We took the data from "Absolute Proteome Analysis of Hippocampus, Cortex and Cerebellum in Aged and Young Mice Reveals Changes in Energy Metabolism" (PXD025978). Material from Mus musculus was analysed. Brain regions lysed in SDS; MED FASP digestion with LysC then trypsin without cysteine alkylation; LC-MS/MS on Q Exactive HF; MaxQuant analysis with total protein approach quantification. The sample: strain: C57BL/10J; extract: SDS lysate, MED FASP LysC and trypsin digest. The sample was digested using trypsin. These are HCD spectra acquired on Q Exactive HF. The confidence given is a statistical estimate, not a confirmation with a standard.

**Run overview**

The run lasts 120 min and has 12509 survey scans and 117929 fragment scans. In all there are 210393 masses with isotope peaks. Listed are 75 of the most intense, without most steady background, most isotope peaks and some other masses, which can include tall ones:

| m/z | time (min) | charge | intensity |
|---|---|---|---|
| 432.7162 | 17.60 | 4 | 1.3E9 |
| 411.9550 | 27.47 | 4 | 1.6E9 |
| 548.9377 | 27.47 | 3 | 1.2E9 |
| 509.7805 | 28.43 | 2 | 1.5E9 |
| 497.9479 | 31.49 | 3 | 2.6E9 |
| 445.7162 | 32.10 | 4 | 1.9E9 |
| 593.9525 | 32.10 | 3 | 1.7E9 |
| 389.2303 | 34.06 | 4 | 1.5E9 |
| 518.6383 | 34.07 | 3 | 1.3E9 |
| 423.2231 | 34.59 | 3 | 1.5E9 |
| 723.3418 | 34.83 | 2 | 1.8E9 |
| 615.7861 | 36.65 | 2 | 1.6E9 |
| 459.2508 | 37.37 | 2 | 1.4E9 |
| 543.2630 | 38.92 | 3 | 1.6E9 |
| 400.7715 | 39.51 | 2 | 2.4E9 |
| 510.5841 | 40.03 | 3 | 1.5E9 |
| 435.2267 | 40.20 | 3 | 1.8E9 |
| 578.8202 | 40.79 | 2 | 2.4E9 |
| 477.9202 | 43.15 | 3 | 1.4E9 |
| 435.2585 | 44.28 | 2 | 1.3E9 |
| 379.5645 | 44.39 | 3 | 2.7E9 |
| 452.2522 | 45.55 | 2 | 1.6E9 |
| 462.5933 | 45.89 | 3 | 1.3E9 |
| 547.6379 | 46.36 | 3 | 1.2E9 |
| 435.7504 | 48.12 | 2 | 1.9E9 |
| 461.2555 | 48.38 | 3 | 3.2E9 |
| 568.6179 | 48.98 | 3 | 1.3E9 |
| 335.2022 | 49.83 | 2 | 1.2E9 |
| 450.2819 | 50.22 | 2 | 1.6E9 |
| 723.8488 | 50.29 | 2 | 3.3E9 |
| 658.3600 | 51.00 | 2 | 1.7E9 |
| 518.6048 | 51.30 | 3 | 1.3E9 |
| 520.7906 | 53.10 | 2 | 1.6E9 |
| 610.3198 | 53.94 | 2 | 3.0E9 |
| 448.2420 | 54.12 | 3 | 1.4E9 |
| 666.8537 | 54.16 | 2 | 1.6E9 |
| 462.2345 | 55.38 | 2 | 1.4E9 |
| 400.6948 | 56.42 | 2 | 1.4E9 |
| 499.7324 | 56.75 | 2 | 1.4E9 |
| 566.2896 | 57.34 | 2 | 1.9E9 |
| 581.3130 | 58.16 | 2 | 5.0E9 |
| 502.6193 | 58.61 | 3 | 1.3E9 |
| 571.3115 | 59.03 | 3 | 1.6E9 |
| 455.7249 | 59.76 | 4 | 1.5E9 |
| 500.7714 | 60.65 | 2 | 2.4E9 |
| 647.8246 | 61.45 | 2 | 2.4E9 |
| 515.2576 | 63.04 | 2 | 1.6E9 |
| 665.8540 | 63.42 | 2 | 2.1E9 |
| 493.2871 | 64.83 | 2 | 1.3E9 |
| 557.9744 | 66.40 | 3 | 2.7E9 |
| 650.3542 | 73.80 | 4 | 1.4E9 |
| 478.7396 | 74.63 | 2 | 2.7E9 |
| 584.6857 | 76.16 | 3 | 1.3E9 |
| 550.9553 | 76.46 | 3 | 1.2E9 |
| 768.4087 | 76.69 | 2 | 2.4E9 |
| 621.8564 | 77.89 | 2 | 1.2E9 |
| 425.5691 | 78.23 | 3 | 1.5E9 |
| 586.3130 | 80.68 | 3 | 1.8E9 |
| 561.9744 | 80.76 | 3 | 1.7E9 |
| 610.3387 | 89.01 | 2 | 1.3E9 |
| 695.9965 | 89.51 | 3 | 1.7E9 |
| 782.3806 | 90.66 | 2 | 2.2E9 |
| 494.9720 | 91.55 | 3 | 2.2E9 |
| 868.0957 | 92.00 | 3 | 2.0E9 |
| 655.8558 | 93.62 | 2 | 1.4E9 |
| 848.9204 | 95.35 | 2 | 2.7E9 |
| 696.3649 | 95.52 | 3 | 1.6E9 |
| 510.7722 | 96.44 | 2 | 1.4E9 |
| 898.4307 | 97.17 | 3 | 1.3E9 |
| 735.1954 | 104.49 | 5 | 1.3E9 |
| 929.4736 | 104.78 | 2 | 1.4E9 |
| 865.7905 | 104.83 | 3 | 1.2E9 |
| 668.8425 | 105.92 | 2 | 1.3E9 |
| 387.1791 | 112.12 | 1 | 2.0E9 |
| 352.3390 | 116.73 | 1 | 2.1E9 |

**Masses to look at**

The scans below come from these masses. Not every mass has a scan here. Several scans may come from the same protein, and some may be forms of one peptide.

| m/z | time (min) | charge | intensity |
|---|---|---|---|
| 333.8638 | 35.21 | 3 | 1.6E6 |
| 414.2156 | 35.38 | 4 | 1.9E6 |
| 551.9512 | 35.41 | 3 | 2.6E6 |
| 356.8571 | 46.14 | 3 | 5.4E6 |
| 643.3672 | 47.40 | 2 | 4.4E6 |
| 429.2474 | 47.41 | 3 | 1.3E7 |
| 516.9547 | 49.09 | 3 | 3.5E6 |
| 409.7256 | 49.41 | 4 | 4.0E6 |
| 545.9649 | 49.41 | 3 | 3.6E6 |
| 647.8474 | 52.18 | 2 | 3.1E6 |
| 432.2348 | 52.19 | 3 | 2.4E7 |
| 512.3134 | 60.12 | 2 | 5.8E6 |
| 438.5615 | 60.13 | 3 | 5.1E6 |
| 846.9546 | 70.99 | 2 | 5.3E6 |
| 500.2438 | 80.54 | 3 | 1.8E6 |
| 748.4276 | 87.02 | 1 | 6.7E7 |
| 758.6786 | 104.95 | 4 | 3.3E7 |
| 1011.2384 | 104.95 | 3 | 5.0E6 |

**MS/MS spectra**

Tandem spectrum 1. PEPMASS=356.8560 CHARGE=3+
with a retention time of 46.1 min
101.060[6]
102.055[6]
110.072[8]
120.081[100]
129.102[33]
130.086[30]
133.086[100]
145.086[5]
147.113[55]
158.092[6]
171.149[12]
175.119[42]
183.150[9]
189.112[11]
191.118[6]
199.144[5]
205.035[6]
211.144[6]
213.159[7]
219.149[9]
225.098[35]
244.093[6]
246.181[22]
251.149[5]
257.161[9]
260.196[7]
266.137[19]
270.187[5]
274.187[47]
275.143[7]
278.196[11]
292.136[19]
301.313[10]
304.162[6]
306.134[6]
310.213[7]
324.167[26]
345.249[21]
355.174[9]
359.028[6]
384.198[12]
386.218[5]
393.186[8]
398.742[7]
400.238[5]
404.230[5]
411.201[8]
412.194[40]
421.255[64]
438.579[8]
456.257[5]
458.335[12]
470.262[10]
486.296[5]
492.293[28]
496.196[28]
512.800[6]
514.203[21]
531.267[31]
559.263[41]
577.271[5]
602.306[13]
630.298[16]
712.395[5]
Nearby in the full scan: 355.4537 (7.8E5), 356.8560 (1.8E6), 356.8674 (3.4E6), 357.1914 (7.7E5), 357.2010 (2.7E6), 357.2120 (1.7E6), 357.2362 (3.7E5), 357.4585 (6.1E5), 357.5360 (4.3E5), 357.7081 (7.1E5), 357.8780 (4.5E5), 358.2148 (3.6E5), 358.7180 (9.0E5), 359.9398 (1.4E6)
Matched peaks:
175.119	y1 +R
274.187	y2 +V
421.255	y3 +F
492.293	y4 +A
470.262	y8++
577.271	b5
158.092	y1-NH3
257.161	y2-NH3
404.230	y3-NH3
355.174	b3-H2O
412.194	b4-H2O
559.263	b5-H2O
630.298	b6-H2O
102.055	a1
120.081	Imm-F
Matches:
#1 ESRGFAFVR, confident
Source protein: Serine/arginine-rich splicing factor 2 (Srsf2, Q62093)

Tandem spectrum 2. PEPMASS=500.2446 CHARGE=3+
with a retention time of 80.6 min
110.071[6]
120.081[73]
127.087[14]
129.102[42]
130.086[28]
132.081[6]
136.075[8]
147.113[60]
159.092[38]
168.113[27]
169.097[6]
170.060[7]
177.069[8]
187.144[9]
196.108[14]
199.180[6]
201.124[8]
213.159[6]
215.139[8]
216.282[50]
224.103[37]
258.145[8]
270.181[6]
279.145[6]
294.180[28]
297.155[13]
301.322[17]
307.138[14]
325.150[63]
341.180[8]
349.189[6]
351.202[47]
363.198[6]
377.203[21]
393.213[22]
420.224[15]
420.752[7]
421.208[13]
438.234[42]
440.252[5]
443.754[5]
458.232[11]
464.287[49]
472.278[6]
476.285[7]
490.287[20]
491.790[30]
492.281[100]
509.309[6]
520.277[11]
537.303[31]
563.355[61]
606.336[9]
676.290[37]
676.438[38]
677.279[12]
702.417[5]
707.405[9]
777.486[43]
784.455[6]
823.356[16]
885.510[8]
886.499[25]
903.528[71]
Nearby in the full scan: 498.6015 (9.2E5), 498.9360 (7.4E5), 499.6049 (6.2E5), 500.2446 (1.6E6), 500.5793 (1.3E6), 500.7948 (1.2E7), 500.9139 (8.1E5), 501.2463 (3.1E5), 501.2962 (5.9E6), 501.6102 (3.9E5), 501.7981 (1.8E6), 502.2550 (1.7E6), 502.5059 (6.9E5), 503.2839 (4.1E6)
Matched peaks:
147.113	y1 +K
377.203	y3 +TE
490.287	y4 +L
676.290	b6
823.356	b7 +F
129.102	y1-H2O
130.086	y1-NH3
258.145	y2-H2O
472.278	y4-H2O
120.081	Imm-F
159.092	Imm-W
Matches:
#1 AMRMADFWLTEK, probable
Source protein: Large ribosomal subunit protein bL17m (Mrpl17, Q9D8P4)

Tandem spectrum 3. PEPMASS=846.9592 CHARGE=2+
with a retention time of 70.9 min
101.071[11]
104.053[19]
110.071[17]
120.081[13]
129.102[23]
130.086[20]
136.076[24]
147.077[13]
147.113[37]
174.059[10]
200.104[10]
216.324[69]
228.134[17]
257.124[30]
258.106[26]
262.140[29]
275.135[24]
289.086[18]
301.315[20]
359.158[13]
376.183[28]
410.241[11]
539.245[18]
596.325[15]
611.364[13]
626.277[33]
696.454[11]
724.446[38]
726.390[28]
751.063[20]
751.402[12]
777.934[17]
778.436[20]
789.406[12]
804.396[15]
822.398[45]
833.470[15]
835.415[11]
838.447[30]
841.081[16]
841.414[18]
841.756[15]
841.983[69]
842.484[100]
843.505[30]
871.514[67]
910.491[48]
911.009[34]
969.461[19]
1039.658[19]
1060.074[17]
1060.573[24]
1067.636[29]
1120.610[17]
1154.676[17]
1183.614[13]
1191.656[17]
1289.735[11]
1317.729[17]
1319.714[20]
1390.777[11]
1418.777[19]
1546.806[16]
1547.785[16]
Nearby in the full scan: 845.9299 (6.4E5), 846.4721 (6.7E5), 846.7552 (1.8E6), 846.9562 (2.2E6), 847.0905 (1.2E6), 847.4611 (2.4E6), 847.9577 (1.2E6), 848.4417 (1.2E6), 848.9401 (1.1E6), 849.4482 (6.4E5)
Matched peaks:
147.113	y1 +K
262.140	y2 +D
376.183	y3 +N
539.245	y4 +Y
626.277	y5 +S
822.398	y7 +PV
969.461	y8 +F
611.364	b5
724.446	b6 +I
871.514	b7 +F
1067.636	b9 +PV
1154.676	b10 +S
1317.729	b11 +Y
1546.806	b13 +ND
129.102	y1-H2O
130.086	y1-NH3
359.158	y3-NH3
696.454	a6
1289.735	a11
838.447	precursor-NH3++
101.071	Imm-Q
120.081	Imm-F
136.076	Imm-Y
Matches:
#1 RLNQVIFPVSYNDK, confident
Source protein: N-alpha-acetyltransferase 50 (Naa50, Q6PGB6)

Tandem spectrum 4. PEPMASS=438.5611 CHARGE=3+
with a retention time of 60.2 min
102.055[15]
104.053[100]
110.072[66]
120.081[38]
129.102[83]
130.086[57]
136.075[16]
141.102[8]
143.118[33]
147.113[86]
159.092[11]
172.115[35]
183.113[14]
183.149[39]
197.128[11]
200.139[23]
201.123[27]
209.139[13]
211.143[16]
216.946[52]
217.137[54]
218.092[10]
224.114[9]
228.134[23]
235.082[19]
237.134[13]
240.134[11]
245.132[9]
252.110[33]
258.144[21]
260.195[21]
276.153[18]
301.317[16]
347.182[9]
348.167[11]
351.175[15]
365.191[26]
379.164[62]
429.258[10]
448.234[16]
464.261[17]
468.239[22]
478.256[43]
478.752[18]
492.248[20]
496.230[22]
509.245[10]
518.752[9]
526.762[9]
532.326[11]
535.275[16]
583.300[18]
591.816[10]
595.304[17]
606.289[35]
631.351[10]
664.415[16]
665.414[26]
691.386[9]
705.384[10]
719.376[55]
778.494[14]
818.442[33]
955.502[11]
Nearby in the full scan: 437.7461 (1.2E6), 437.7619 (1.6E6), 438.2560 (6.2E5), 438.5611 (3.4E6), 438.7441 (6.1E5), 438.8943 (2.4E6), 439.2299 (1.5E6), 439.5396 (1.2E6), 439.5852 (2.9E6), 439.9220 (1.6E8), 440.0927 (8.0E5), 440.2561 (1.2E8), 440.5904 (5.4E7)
Matched peaks:
147.113	y1 +K
276.153	y2 +E
379.164	y3 +C
492.248	y4 +I
606.289	y5 +N
719.376	y6 +L
818.442	y7 +V
955.502	y8 +H
478.256	y8++
535.275	y9++ +N
591.816	y10++ +L
245.132	b2 +ML
496.230	b4 +NH
595.304	b5 +V
129.102	y1-H2O
130.086	y1-NH3
258.144	y2-H2O
526.762	y9-NH3++
583.300	y10-NH3++
217.137	a2
468.239	a4
200.139	LN-CO internal
209.139	HV-CO internal
224.114	NH-CO internal
228.134	LN internal
237.134	HV internal
252.110	NH internal
351.175	NHV internal
365.191	LNH internal
464.261	LNHV internal
102.055	Imm-E
104.053	Imm-M
110.072	Imm-H
Matches:
#1 MLNHVLNICEK, confident
Source protein: N-alpha-acetyltransferase 50 (Naa50, Q6PGB6)

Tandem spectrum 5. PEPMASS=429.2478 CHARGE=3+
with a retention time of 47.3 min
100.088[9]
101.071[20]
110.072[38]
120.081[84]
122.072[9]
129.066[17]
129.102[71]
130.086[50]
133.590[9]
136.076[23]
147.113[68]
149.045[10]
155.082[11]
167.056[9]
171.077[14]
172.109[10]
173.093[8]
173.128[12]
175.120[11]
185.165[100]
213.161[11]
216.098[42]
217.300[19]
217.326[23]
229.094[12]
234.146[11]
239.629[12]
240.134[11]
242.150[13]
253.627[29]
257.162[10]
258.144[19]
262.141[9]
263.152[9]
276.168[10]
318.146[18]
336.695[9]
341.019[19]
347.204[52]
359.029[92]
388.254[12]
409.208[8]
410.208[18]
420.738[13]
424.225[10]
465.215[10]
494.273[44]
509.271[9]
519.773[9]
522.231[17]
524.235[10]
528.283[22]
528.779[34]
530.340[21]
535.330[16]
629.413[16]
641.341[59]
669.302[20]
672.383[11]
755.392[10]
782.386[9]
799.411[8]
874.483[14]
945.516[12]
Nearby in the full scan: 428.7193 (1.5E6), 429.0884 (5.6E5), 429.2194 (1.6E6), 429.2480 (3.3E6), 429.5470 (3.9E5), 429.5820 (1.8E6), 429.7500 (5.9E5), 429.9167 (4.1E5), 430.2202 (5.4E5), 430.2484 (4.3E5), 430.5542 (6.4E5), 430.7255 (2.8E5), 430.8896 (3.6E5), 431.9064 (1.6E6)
Matched peaks:
147.113	y1 +K
388.254	y3 +LQ
535.330	y4 +F
672.383	y5 +H
336.695	y5++
874.483	y7 +TT
945.516	y8 +A
213.161	b2 +VI
129.102	y1-H2O
130.086	y1-NH3
257.162	y2-H2O
258.144	y2-NH3
528.283	y9-H2O++
528.779	y9-NH3++
185.165	a2
101.071	Imm-Q
110.072	Imm-H
120.081	Imm-F
Matches:
#1 VIQATTHFLQK, confident
Source protein: Protein farnesyltransferase subunit beta (Fntb, Q8K2I1)

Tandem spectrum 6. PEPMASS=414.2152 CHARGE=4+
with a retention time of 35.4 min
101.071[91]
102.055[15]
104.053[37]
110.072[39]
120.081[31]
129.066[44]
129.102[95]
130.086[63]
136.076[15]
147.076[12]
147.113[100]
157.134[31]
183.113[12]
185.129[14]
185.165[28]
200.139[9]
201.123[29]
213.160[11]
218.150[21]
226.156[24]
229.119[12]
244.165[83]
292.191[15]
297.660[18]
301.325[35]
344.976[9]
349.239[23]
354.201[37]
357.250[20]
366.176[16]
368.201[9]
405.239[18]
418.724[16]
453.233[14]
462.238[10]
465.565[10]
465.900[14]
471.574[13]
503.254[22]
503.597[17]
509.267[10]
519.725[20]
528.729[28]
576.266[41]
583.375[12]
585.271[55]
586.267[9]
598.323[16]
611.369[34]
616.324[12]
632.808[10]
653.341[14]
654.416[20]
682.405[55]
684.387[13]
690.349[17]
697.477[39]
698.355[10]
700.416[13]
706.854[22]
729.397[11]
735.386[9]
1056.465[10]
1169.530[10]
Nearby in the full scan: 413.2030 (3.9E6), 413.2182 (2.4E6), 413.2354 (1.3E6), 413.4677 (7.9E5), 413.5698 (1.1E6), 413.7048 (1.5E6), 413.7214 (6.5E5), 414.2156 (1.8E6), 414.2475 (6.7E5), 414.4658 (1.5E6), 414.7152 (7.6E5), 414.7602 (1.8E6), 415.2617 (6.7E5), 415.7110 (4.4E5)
Matched peaks:
147.113	y1 +K
244.165	y2 +P
357.250	y3 +L
690.349	y6 +SMD
706.854	y12++
471.574	y12+++
509.267	y13+++ +L
129.066	b2 +GA
598.323	b6
503.254	b14+++
129.102	y1-H2O
130.086	y1-NH3
226.156	y2-H2O
101.071	a2
102.055	Imm-E
104.053	Imm-M
110.072	Imm-H
Matches:
#1 GALAERQHTSMDLPK, confident
Source protein: RNA-binding protein 10 (Rbm10, Q99KG3)

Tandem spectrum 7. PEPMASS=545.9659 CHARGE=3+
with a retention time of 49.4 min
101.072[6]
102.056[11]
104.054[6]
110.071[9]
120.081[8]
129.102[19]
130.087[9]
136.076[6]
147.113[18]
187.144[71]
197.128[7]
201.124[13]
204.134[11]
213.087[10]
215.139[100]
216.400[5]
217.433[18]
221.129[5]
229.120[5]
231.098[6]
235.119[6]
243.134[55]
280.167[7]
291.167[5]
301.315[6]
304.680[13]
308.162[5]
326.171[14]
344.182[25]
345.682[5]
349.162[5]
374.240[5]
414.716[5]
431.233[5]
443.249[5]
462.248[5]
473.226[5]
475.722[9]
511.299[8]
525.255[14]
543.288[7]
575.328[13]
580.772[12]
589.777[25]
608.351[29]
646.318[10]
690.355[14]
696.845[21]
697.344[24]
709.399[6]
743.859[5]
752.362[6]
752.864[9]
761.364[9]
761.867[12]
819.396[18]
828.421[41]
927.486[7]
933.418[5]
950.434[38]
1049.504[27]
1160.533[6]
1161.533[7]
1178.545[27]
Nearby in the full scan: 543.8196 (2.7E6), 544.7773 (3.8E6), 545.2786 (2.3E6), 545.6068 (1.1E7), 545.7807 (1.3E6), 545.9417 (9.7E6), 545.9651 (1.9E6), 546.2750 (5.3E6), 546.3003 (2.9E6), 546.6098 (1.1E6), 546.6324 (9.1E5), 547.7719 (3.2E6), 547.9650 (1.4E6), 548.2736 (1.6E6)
Matched peaks:
147.113	y1 +K
374.240	y3 +NI
511.299	y4 +H
608.351	y5 +P
304.680	y5++
709.399	y6 +T
462.248	y8++ +DV
543.288	b5
828.421	b8 +LGD
414.716	b8++
927.486	b9 +V
129.102	y1-H2O
130.087	y1-NH3
102.056	Imm-E
110.071	Imm-H
Matches:
#1 GSRIELGDVTPHNIK, confident
Source protein: N-alpha-acetyltransferase 50 (Naa50, Q6PGB6)

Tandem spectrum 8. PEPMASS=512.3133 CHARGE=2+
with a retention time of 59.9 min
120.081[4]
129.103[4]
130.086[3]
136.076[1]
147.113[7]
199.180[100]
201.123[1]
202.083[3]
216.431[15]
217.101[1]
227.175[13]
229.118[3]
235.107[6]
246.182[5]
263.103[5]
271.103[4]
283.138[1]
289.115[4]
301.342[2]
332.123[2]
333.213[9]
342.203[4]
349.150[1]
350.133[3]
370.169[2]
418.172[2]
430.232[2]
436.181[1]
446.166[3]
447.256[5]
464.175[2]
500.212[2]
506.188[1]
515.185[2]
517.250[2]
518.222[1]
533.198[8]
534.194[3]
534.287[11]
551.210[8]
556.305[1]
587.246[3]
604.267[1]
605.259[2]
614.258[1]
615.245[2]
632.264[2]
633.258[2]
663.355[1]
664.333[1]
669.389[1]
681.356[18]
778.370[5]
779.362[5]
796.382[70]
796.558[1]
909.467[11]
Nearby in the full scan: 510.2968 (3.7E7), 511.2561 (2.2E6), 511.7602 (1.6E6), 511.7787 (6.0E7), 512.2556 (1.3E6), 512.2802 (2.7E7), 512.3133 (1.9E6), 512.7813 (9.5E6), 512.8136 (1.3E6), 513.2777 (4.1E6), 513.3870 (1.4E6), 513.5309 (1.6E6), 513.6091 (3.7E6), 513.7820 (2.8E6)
Matched peaks:
147.113	y1 +K
556.305	y6
669.389	y7 +L
227.175	b2 +IL
129.103	y1-H2O
130.086	y1-NH3
447.256	y9-NH3++
199.180	a2
Matches:
#1 ILQLGPPGTK, probable
Source protein: Isoform 2 of Ankyrin-2 (Ank2, Q8C8R3-2)
Probable second peptide in the scan: LIDFSNSVK (2+), giving y2 246.182, y3 333.213, b3 342.203, y5 534.287, y6 681.356, y7 796.382, y8 909.467

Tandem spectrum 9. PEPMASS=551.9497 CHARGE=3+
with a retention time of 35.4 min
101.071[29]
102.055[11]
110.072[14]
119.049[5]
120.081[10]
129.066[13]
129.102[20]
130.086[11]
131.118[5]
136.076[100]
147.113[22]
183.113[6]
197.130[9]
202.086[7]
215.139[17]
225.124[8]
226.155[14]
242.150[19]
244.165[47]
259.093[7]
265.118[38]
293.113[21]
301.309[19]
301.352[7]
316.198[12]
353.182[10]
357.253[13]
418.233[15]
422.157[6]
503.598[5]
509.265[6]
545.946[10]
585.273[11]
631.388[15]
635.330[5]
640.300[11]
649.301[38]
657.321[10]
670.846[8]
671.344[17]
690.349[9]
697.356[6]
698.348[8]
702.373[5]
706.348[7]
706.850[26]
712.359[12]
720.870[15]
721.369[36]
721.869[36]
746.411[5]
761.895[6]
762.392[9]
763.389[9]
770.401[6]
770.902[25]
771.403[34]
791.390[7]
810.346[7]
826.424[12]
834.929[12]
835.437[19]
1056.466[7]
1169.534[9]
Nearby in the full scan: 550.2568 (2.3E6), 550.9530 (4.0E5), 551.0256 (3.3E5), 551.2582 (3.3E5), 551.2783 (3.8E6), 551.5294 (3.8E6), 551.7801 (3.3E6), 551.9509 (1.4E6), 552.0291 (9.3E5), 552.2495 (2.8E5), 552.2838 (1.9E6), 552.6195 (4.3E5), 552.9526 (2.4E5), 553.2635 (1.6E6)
The same neutral mass as scan 6, in a different charge state and at about the same time. Shared peaks include scan 6's b2, y1, y2, y3, y6, y12++ and y13+++.
Matched peaks:
147.113	y1 +K
244.165	y2 +P
357.253	y3 +L
690.349	y6 +SMD
791.390	y7 +T
706.850	y12++
763.389	y13++ +L
509.265	y13+++
129.066	b2 +GA
242.150	b3 +L
649.301	b12++
129.102	y1-H2O
130.086	y1-NH3
226.155	y2-H2O
640.300	b12-H2O++
101.071	a2
545.946	precursor-H2O+++
102.055	Imm-E
110.072	Imm-H
Matches:
#1 GALAERQHTSMDLPK, confident
Source protein: RNA-binding protein 10 (Rbm10, Q99KG3)

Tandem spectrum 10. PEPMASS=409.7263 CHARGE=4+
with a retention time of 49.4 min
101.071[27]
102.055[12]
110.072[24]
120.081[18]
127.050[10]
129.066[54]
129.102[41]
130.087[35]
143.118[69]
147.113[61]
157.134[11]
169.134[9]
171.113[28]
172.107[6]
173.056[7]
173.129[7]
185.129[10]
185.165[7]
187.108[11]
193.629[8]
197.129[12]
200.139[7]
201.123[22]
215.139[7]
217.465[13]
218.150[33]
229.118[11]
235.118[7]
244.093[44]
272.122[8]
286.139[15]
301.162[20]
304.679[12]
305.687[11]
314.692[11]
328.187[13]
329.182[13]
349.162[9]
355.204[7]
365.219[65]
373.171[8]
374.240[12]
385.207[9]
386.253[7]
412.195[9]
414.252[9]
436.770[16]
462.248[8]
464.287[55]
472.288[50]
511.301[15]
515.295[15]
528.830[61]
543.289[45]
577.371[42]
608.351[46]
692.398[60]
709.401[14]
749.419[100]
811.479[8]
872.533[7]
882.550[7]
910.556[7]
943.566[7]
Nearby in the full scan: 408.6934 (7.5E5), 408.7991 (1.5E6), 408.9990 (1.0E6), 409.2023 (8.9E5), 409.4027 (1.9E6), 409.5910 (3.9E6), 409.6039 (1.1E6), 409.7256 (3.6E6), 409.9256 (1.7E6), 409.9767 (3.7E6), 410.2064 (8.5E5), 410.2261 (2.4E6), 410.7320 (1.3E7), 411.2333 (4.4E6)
The same neutral mass as scan 7, in a different charge state and at about the same time. Recurring here: scan 7's b5, y1, y3, y4, y5, y5++, y6 and y8++.
Matched peaks:
147.113	y1 +K
374.240	y3 +NI
511.301	y4 +H
608.351	y5 +P
304.679	y5++
709.401	y6 +T
355.204	y6++
462.248	y8++ +DV
301.162	b3 +GSR
543.289	b5 +IE
129.102	y1-H2O
130.087	y1-NH3
127.050	b2-H2O
515.295	a5
272.122	GDV internal
286.139	LGD internal
349.162	PHN internal
373.171	GDVT internal
385.207	LGDV internal
102.055	Imm-E
110.072	Imm-H
Matches:
#1 GSRIELGDVTPHNIK, confident
Source protein: N-alpha-acetyltransferase 50 (Naa50, Q6PGB6)

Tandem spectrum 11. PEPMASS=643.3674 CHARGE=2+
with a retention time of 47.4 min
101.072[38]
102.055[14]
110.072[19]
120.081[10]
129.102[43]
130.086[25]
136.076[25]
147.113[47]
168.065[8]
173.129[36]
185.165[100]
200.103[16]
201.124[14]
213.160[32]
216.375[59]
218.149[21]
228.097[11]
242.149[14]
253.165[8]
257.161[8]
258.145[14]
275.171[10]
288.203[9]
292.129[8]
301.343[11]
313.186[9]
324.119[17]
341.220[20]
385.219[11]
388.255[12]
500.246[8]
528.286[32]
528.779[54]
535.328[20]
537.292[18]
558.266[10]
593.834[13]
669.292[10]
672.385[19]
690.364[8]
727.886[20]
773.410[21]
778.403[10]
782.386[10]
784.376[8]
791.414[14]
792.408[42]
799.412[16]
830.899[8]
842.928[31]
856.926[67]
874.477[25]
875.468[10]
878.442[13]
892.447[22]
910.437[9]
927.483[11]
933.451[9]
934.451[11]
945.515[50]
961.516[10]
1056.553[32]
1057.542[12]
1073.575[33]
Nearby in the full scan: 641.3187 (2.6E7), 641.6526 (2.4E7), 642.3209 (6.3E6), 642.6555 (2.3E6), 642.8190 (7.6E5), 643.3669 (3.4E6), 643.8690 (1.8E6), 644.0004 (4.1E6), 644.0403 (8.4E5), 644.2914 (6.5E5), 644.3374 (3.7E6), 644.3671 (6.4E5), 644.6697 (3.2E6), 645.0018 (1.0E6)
Same neutral mass as scan 5, at another charge and at about the same time. The peaks in common include that scan's b2, y1, y3, y4, y5, y7 and y8.
Matched peaks:
147.113	y1 +K
275.171	y2 +Q
388.255	y3 +L
535.328	y4 +F
672.385	y5 +H
874.477	y7 +TT
945.515	y8 +A
1073.575	y9 +Q
537.292	y9++
593.834	y10++ +I
213.160	b2 +VI
341.220	b3 +Q
129.102	y1-H2O
130.086	y1-NH3
257.161	y2-H2O
258.145	y2-NH3
1056.553	y9-NH3
528.286	y9-H2O++
528.779	y9-NH3++
185.165	a2
200.103	QA internal
242.149	IQ internal
313.186	IQA internal
101.072	Imm-Q
110.072	Imm-H
120.081	Imm-F
Matches:
#1 VIQATTHFLQK, confident
Source protein: Protein farnesyltransferase subunit beta (Fntb, Q8K2I1)

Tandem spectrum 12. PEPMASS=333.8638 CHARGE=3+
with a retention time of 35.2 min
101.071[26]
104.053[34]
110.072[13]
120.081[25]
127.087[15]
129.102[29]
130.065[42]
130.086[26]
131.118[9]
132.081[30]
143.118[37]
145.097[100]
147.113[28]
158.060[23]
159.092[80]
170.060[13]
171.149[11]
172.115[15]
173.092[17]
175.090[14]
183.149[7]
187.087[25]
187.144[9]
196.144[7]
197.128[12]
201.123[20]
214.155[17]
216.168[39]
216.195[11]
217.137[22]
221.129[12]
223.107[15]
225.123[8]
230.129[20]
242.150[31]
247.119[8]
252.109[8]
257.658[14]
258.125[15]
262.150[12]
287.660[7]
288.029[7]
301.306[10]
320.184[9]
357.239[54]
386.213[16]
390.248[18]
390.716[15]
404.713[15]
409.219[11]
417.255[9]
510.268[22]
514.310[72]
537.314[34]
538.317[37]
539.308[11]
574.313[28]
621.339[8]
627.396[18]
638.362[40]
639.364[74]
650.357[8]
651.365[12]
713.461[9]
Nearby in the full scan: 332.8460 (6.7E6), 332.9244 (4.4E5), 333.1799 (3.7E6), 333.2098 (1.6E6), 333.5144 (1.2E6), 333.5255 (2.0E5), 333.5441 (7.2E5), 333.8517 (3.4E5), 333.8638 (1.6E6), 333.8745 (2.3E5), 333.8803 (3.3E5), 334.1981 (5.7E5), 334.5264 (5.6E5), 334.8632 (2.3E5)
Matched peaks:
147.113	y1 +K
417.255	y3 +NR
514.310	y4 +P
257.658	y4++
627.396	y5 +I
129.102	y1-H2O
130.086	y1-NH3
217.137	a2
101.071	Imm-Q
104.053	Imm-M
Matches:
#1 MLQIPNRK, confident
Source protein: Large ribosomal subunit protein bL17m (Mrpl17, Q9D8P4)

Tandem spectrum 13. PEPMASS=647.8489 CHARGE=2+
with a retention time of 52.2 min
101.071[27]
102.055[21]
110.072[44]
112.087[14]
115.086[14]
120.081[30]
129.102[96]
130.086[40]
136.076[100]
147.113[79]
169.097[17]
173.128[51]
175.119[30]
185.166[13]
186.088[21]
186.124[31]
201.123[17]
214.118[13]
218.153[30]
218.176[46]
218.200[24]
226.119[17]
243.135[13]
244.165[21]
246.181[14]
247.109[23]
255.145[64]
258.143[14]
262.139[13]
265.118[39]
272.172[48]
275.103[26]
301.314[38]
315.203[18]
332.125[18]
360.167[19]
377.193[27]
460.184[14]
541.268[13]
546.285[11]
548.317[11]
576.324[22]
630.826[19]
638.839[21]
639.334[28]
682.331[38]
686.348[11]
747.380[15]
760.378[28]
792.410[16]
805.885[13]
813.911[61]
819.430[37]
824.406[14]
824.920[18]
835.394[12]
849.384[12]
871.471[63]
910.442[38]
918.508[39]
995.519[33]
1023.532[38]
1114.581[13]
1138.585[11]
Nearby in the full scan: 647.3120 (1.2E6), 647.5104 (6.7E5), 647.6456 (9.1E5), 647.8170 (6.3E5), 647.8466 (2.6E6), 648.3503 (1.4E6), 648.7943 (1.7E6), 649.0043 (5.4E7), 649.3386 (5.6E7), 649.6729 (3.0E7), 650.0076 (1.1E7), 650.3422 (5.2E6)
Matched peaks:
175.119	y1 +R
272.172	y2 +P
548.317	y4 +YI
819.430	y7 +GDV
918.508	y8 +V
377.193	b3 +YGR
747.380	b7
910.442	b8 +Y
1023.532	b9 +I
255.145	y2-NH3
360.167	b3-NH3
258.143	b5-H2O++
638.839	precursor-H2O++
639.334	precursor-NH3++
112.087	Imm-R-NH3
136.076	Imm-Y
Matches:
#1 YGRVGDVYIPR, confident
Source protein: Serine/arginine-rich splicing factor 2 (Srsf2, Q62093)

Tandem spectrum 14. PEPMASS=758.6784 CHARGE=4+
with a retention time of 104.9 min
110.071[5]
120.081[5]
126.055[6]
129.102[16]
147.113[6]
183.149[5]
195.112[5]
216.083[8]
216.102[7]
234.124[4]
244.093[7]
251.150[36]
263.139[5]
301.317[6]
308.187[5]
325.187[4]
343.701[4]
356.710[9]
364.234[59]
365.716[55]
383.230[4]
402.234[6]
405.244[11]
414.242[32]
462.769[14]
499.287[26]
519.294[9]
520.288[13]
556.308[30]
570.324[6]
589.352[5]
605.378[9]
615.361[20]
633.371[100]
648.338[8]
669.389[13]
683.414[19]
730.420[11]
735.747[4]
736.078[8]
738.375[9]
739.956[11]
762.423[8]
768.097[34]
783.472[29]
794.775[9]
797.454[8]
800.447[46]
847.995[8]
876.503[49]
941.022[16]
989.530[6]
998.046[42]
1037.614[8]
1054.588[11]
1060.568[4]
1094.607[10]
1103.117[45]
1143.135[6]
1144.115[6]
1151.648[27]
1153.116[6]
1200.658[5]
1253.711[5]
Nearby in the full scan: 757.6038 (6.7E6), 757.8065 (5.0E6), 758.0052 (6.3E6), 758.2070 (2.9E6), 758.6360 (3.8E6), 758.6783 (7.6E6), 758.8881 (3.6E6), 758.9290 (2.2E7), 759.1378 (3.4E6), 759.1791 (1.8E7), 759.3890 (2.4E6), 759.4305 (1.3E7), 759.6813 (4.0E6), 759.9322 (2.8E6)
Against scan 8, this peptide measures about 2008.07 Da heavier. Recurring here: that scan's y1, y6 and y7.
Matched peaks:
147.113	y1 +K
402.234	y4 +PGT
499.287	y5 +P
556.308	y6 +G
669.389	y7 +L
797.454	y8 +Q
683.414	y13++
739.956	y14++ +L
783.472	y15++ +S
847.995	y16++ +E
876.503	y17++ +G
941.022	y18++ +E
998.046	y19++ +N
1054.588	y20++ +L
1103.117	y21++ +P
735.747	y21+++
768.097	y22+++ +P
800.447	y23+++ +P
251.150	b2 +LH
364.234	b3 +L
633.371	b6 +PTA
730.420	b7 +P
365.716	b7++
414.242	b8++ +P
462.769	b9++ +P
1037.614	b10 +L
1151.648	b11 +N
129.102	y1-H2O
989.530	y19-NH3++
1094.607	y21-NH3++
1143.135	y22-NH3++
615.361	b6-H2O
308.187	b6-H2O++
356.710	b7-H2O++
605.378	a6
195.112	PP internal
244.093	NE internal
325.187	PLN internal
383.230	LPTA internal
519.294	PPPLN internal
648.338	PPPLNE internal
110.071	Imm-H
736.078	y21+++ M+1
Matches:
#1 LHLPTAPPPLNEGESLVSRILQLGPPGTK, confident
Source protein: Isoform 2 of Ankyrin-2 (Ank2, Q8C8R3-2)

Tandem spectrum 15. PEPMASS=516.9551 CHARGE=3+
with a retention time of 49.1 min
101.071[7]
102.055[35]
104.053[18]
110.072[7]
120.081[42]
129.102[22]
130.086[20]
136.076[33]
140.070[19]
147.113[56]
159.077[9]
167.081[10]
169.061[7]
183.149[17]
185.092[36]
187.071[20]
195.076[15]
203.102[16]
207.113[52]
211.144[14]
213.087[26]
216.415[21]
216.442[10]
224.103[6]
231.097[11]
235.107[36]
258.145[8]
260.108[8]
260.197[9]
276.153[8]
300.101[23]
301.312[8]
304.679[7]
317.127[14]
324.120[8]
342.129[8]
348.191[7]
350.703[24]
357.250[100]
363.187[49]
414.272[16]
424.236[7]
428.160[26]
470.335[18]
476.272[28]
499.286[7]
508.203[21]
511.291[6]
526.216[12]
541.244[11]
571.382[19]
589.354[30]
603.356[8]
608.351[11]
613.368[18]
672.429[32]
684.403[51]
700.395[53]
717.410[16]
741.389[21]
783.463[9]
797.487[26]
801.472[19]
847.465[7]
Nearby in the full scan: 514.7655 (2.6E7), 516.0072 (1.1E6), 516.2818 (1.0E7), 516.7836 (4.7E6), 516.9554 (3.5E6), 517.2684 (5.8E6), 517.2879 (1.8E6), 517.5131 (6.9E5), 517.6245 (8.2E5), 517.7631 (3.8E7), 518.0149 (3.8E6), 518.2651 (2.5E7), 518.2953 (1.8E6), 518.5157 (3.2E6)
Matched peaks:
147.113	y1 +K
260.197	y2 +I
608.351	y5 +PHN
304.679	y5++
741.389	b7
129.102	y1-H2O
130.086	y1-NH3
102.055	Imm-E
110.072	Imm-H
Matches:
#1 GRIELGDVTPHNIK, probable
Source protein: a variant or close relative of N-alpha-acetyltransferase 50 (Naa50, Q6PGB6)
Probable second peptide in the scan: ETETTLPIK (2+), giving b2 231.097, y3 357.250, y4 470.335, y5 571.382, y6 672.429, y7 801.472

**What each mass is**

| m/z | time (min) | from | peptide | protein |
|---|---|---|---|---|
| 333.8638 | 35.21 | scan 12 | MLQIPNRK | Mrpl17 |
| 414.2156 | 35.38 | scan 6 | GALAERQHTSMDLPK | Rbm10 |
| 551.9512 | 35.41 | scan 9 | GALAERQHTSMDLPK | Rbm10 |
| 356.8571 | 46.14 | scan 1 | ESRGFAFVR | Srsf2 |
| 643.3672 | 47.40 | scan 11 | VIQATTHFLQK | Fntb |
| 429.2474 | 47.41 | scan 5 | VIQATTHFLQK | Fntb |
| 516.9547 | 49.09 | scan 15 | GRIELGDVTPHNIK | a variant or close relative of Naa50 |
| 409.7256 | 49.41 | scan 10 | GSRIELGDVTPHNIK | Naa50 |
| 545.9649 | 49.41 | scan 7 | GSRIELGDVTPHNIK | Naa50 |
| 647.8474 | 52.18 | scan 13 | YGRVGDVYIPR | Srsf2 |
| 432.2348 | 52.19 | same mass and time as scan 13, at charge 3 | YGRVGDVYIPR | Srsf2 |
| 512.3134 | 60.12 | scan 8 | ILQLGPPGTK | Ank2 |
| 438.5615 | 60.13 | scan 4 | MLNHVLNICEK | Naa50 |
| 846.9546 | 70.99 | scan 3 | RLNQVIFPVSYNDK | Naa50 |
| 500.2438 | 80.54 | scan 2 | AMRMADFWLTEK | Mrpl17 |
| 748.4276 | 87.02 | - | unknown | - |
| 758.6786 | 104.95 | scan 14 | LHLPTAPPPLNEGESLVSRILQLGPPGTK | Ank2 |
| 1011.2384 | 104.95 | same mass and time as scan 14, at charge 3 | LHLPTAPPPLNEGESLVSRILQLGPPGTK | Ank2 |

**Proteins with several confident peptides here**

- Scans 1 and 13: 2 peptides of Serine/arginine-rich splicing factor 2 (Srsf2, Q62093). These scans cover residues 37-47 and 53-61 of its 221 residues.
- Scans 2 and 12: 2 peptides of Large ribosomal subunit protein bL17m (Mrpl17, Q9D8P4). These scans cover residues 72-83 and 107-114 of its 176 residues.
- Scans 3, 4, 7, 10 and 15: 4 peptides of N-alpha-acetyltransferase 50 (Naa50, Q6PGB6) or of its close relatives.
- Scans 8 and 14: 2 peptides of Isoform 2 of Ankyrin-2 (Ank2, Q8C8R3-2). These scans cover residues 1039-1067 of its 3926 residues.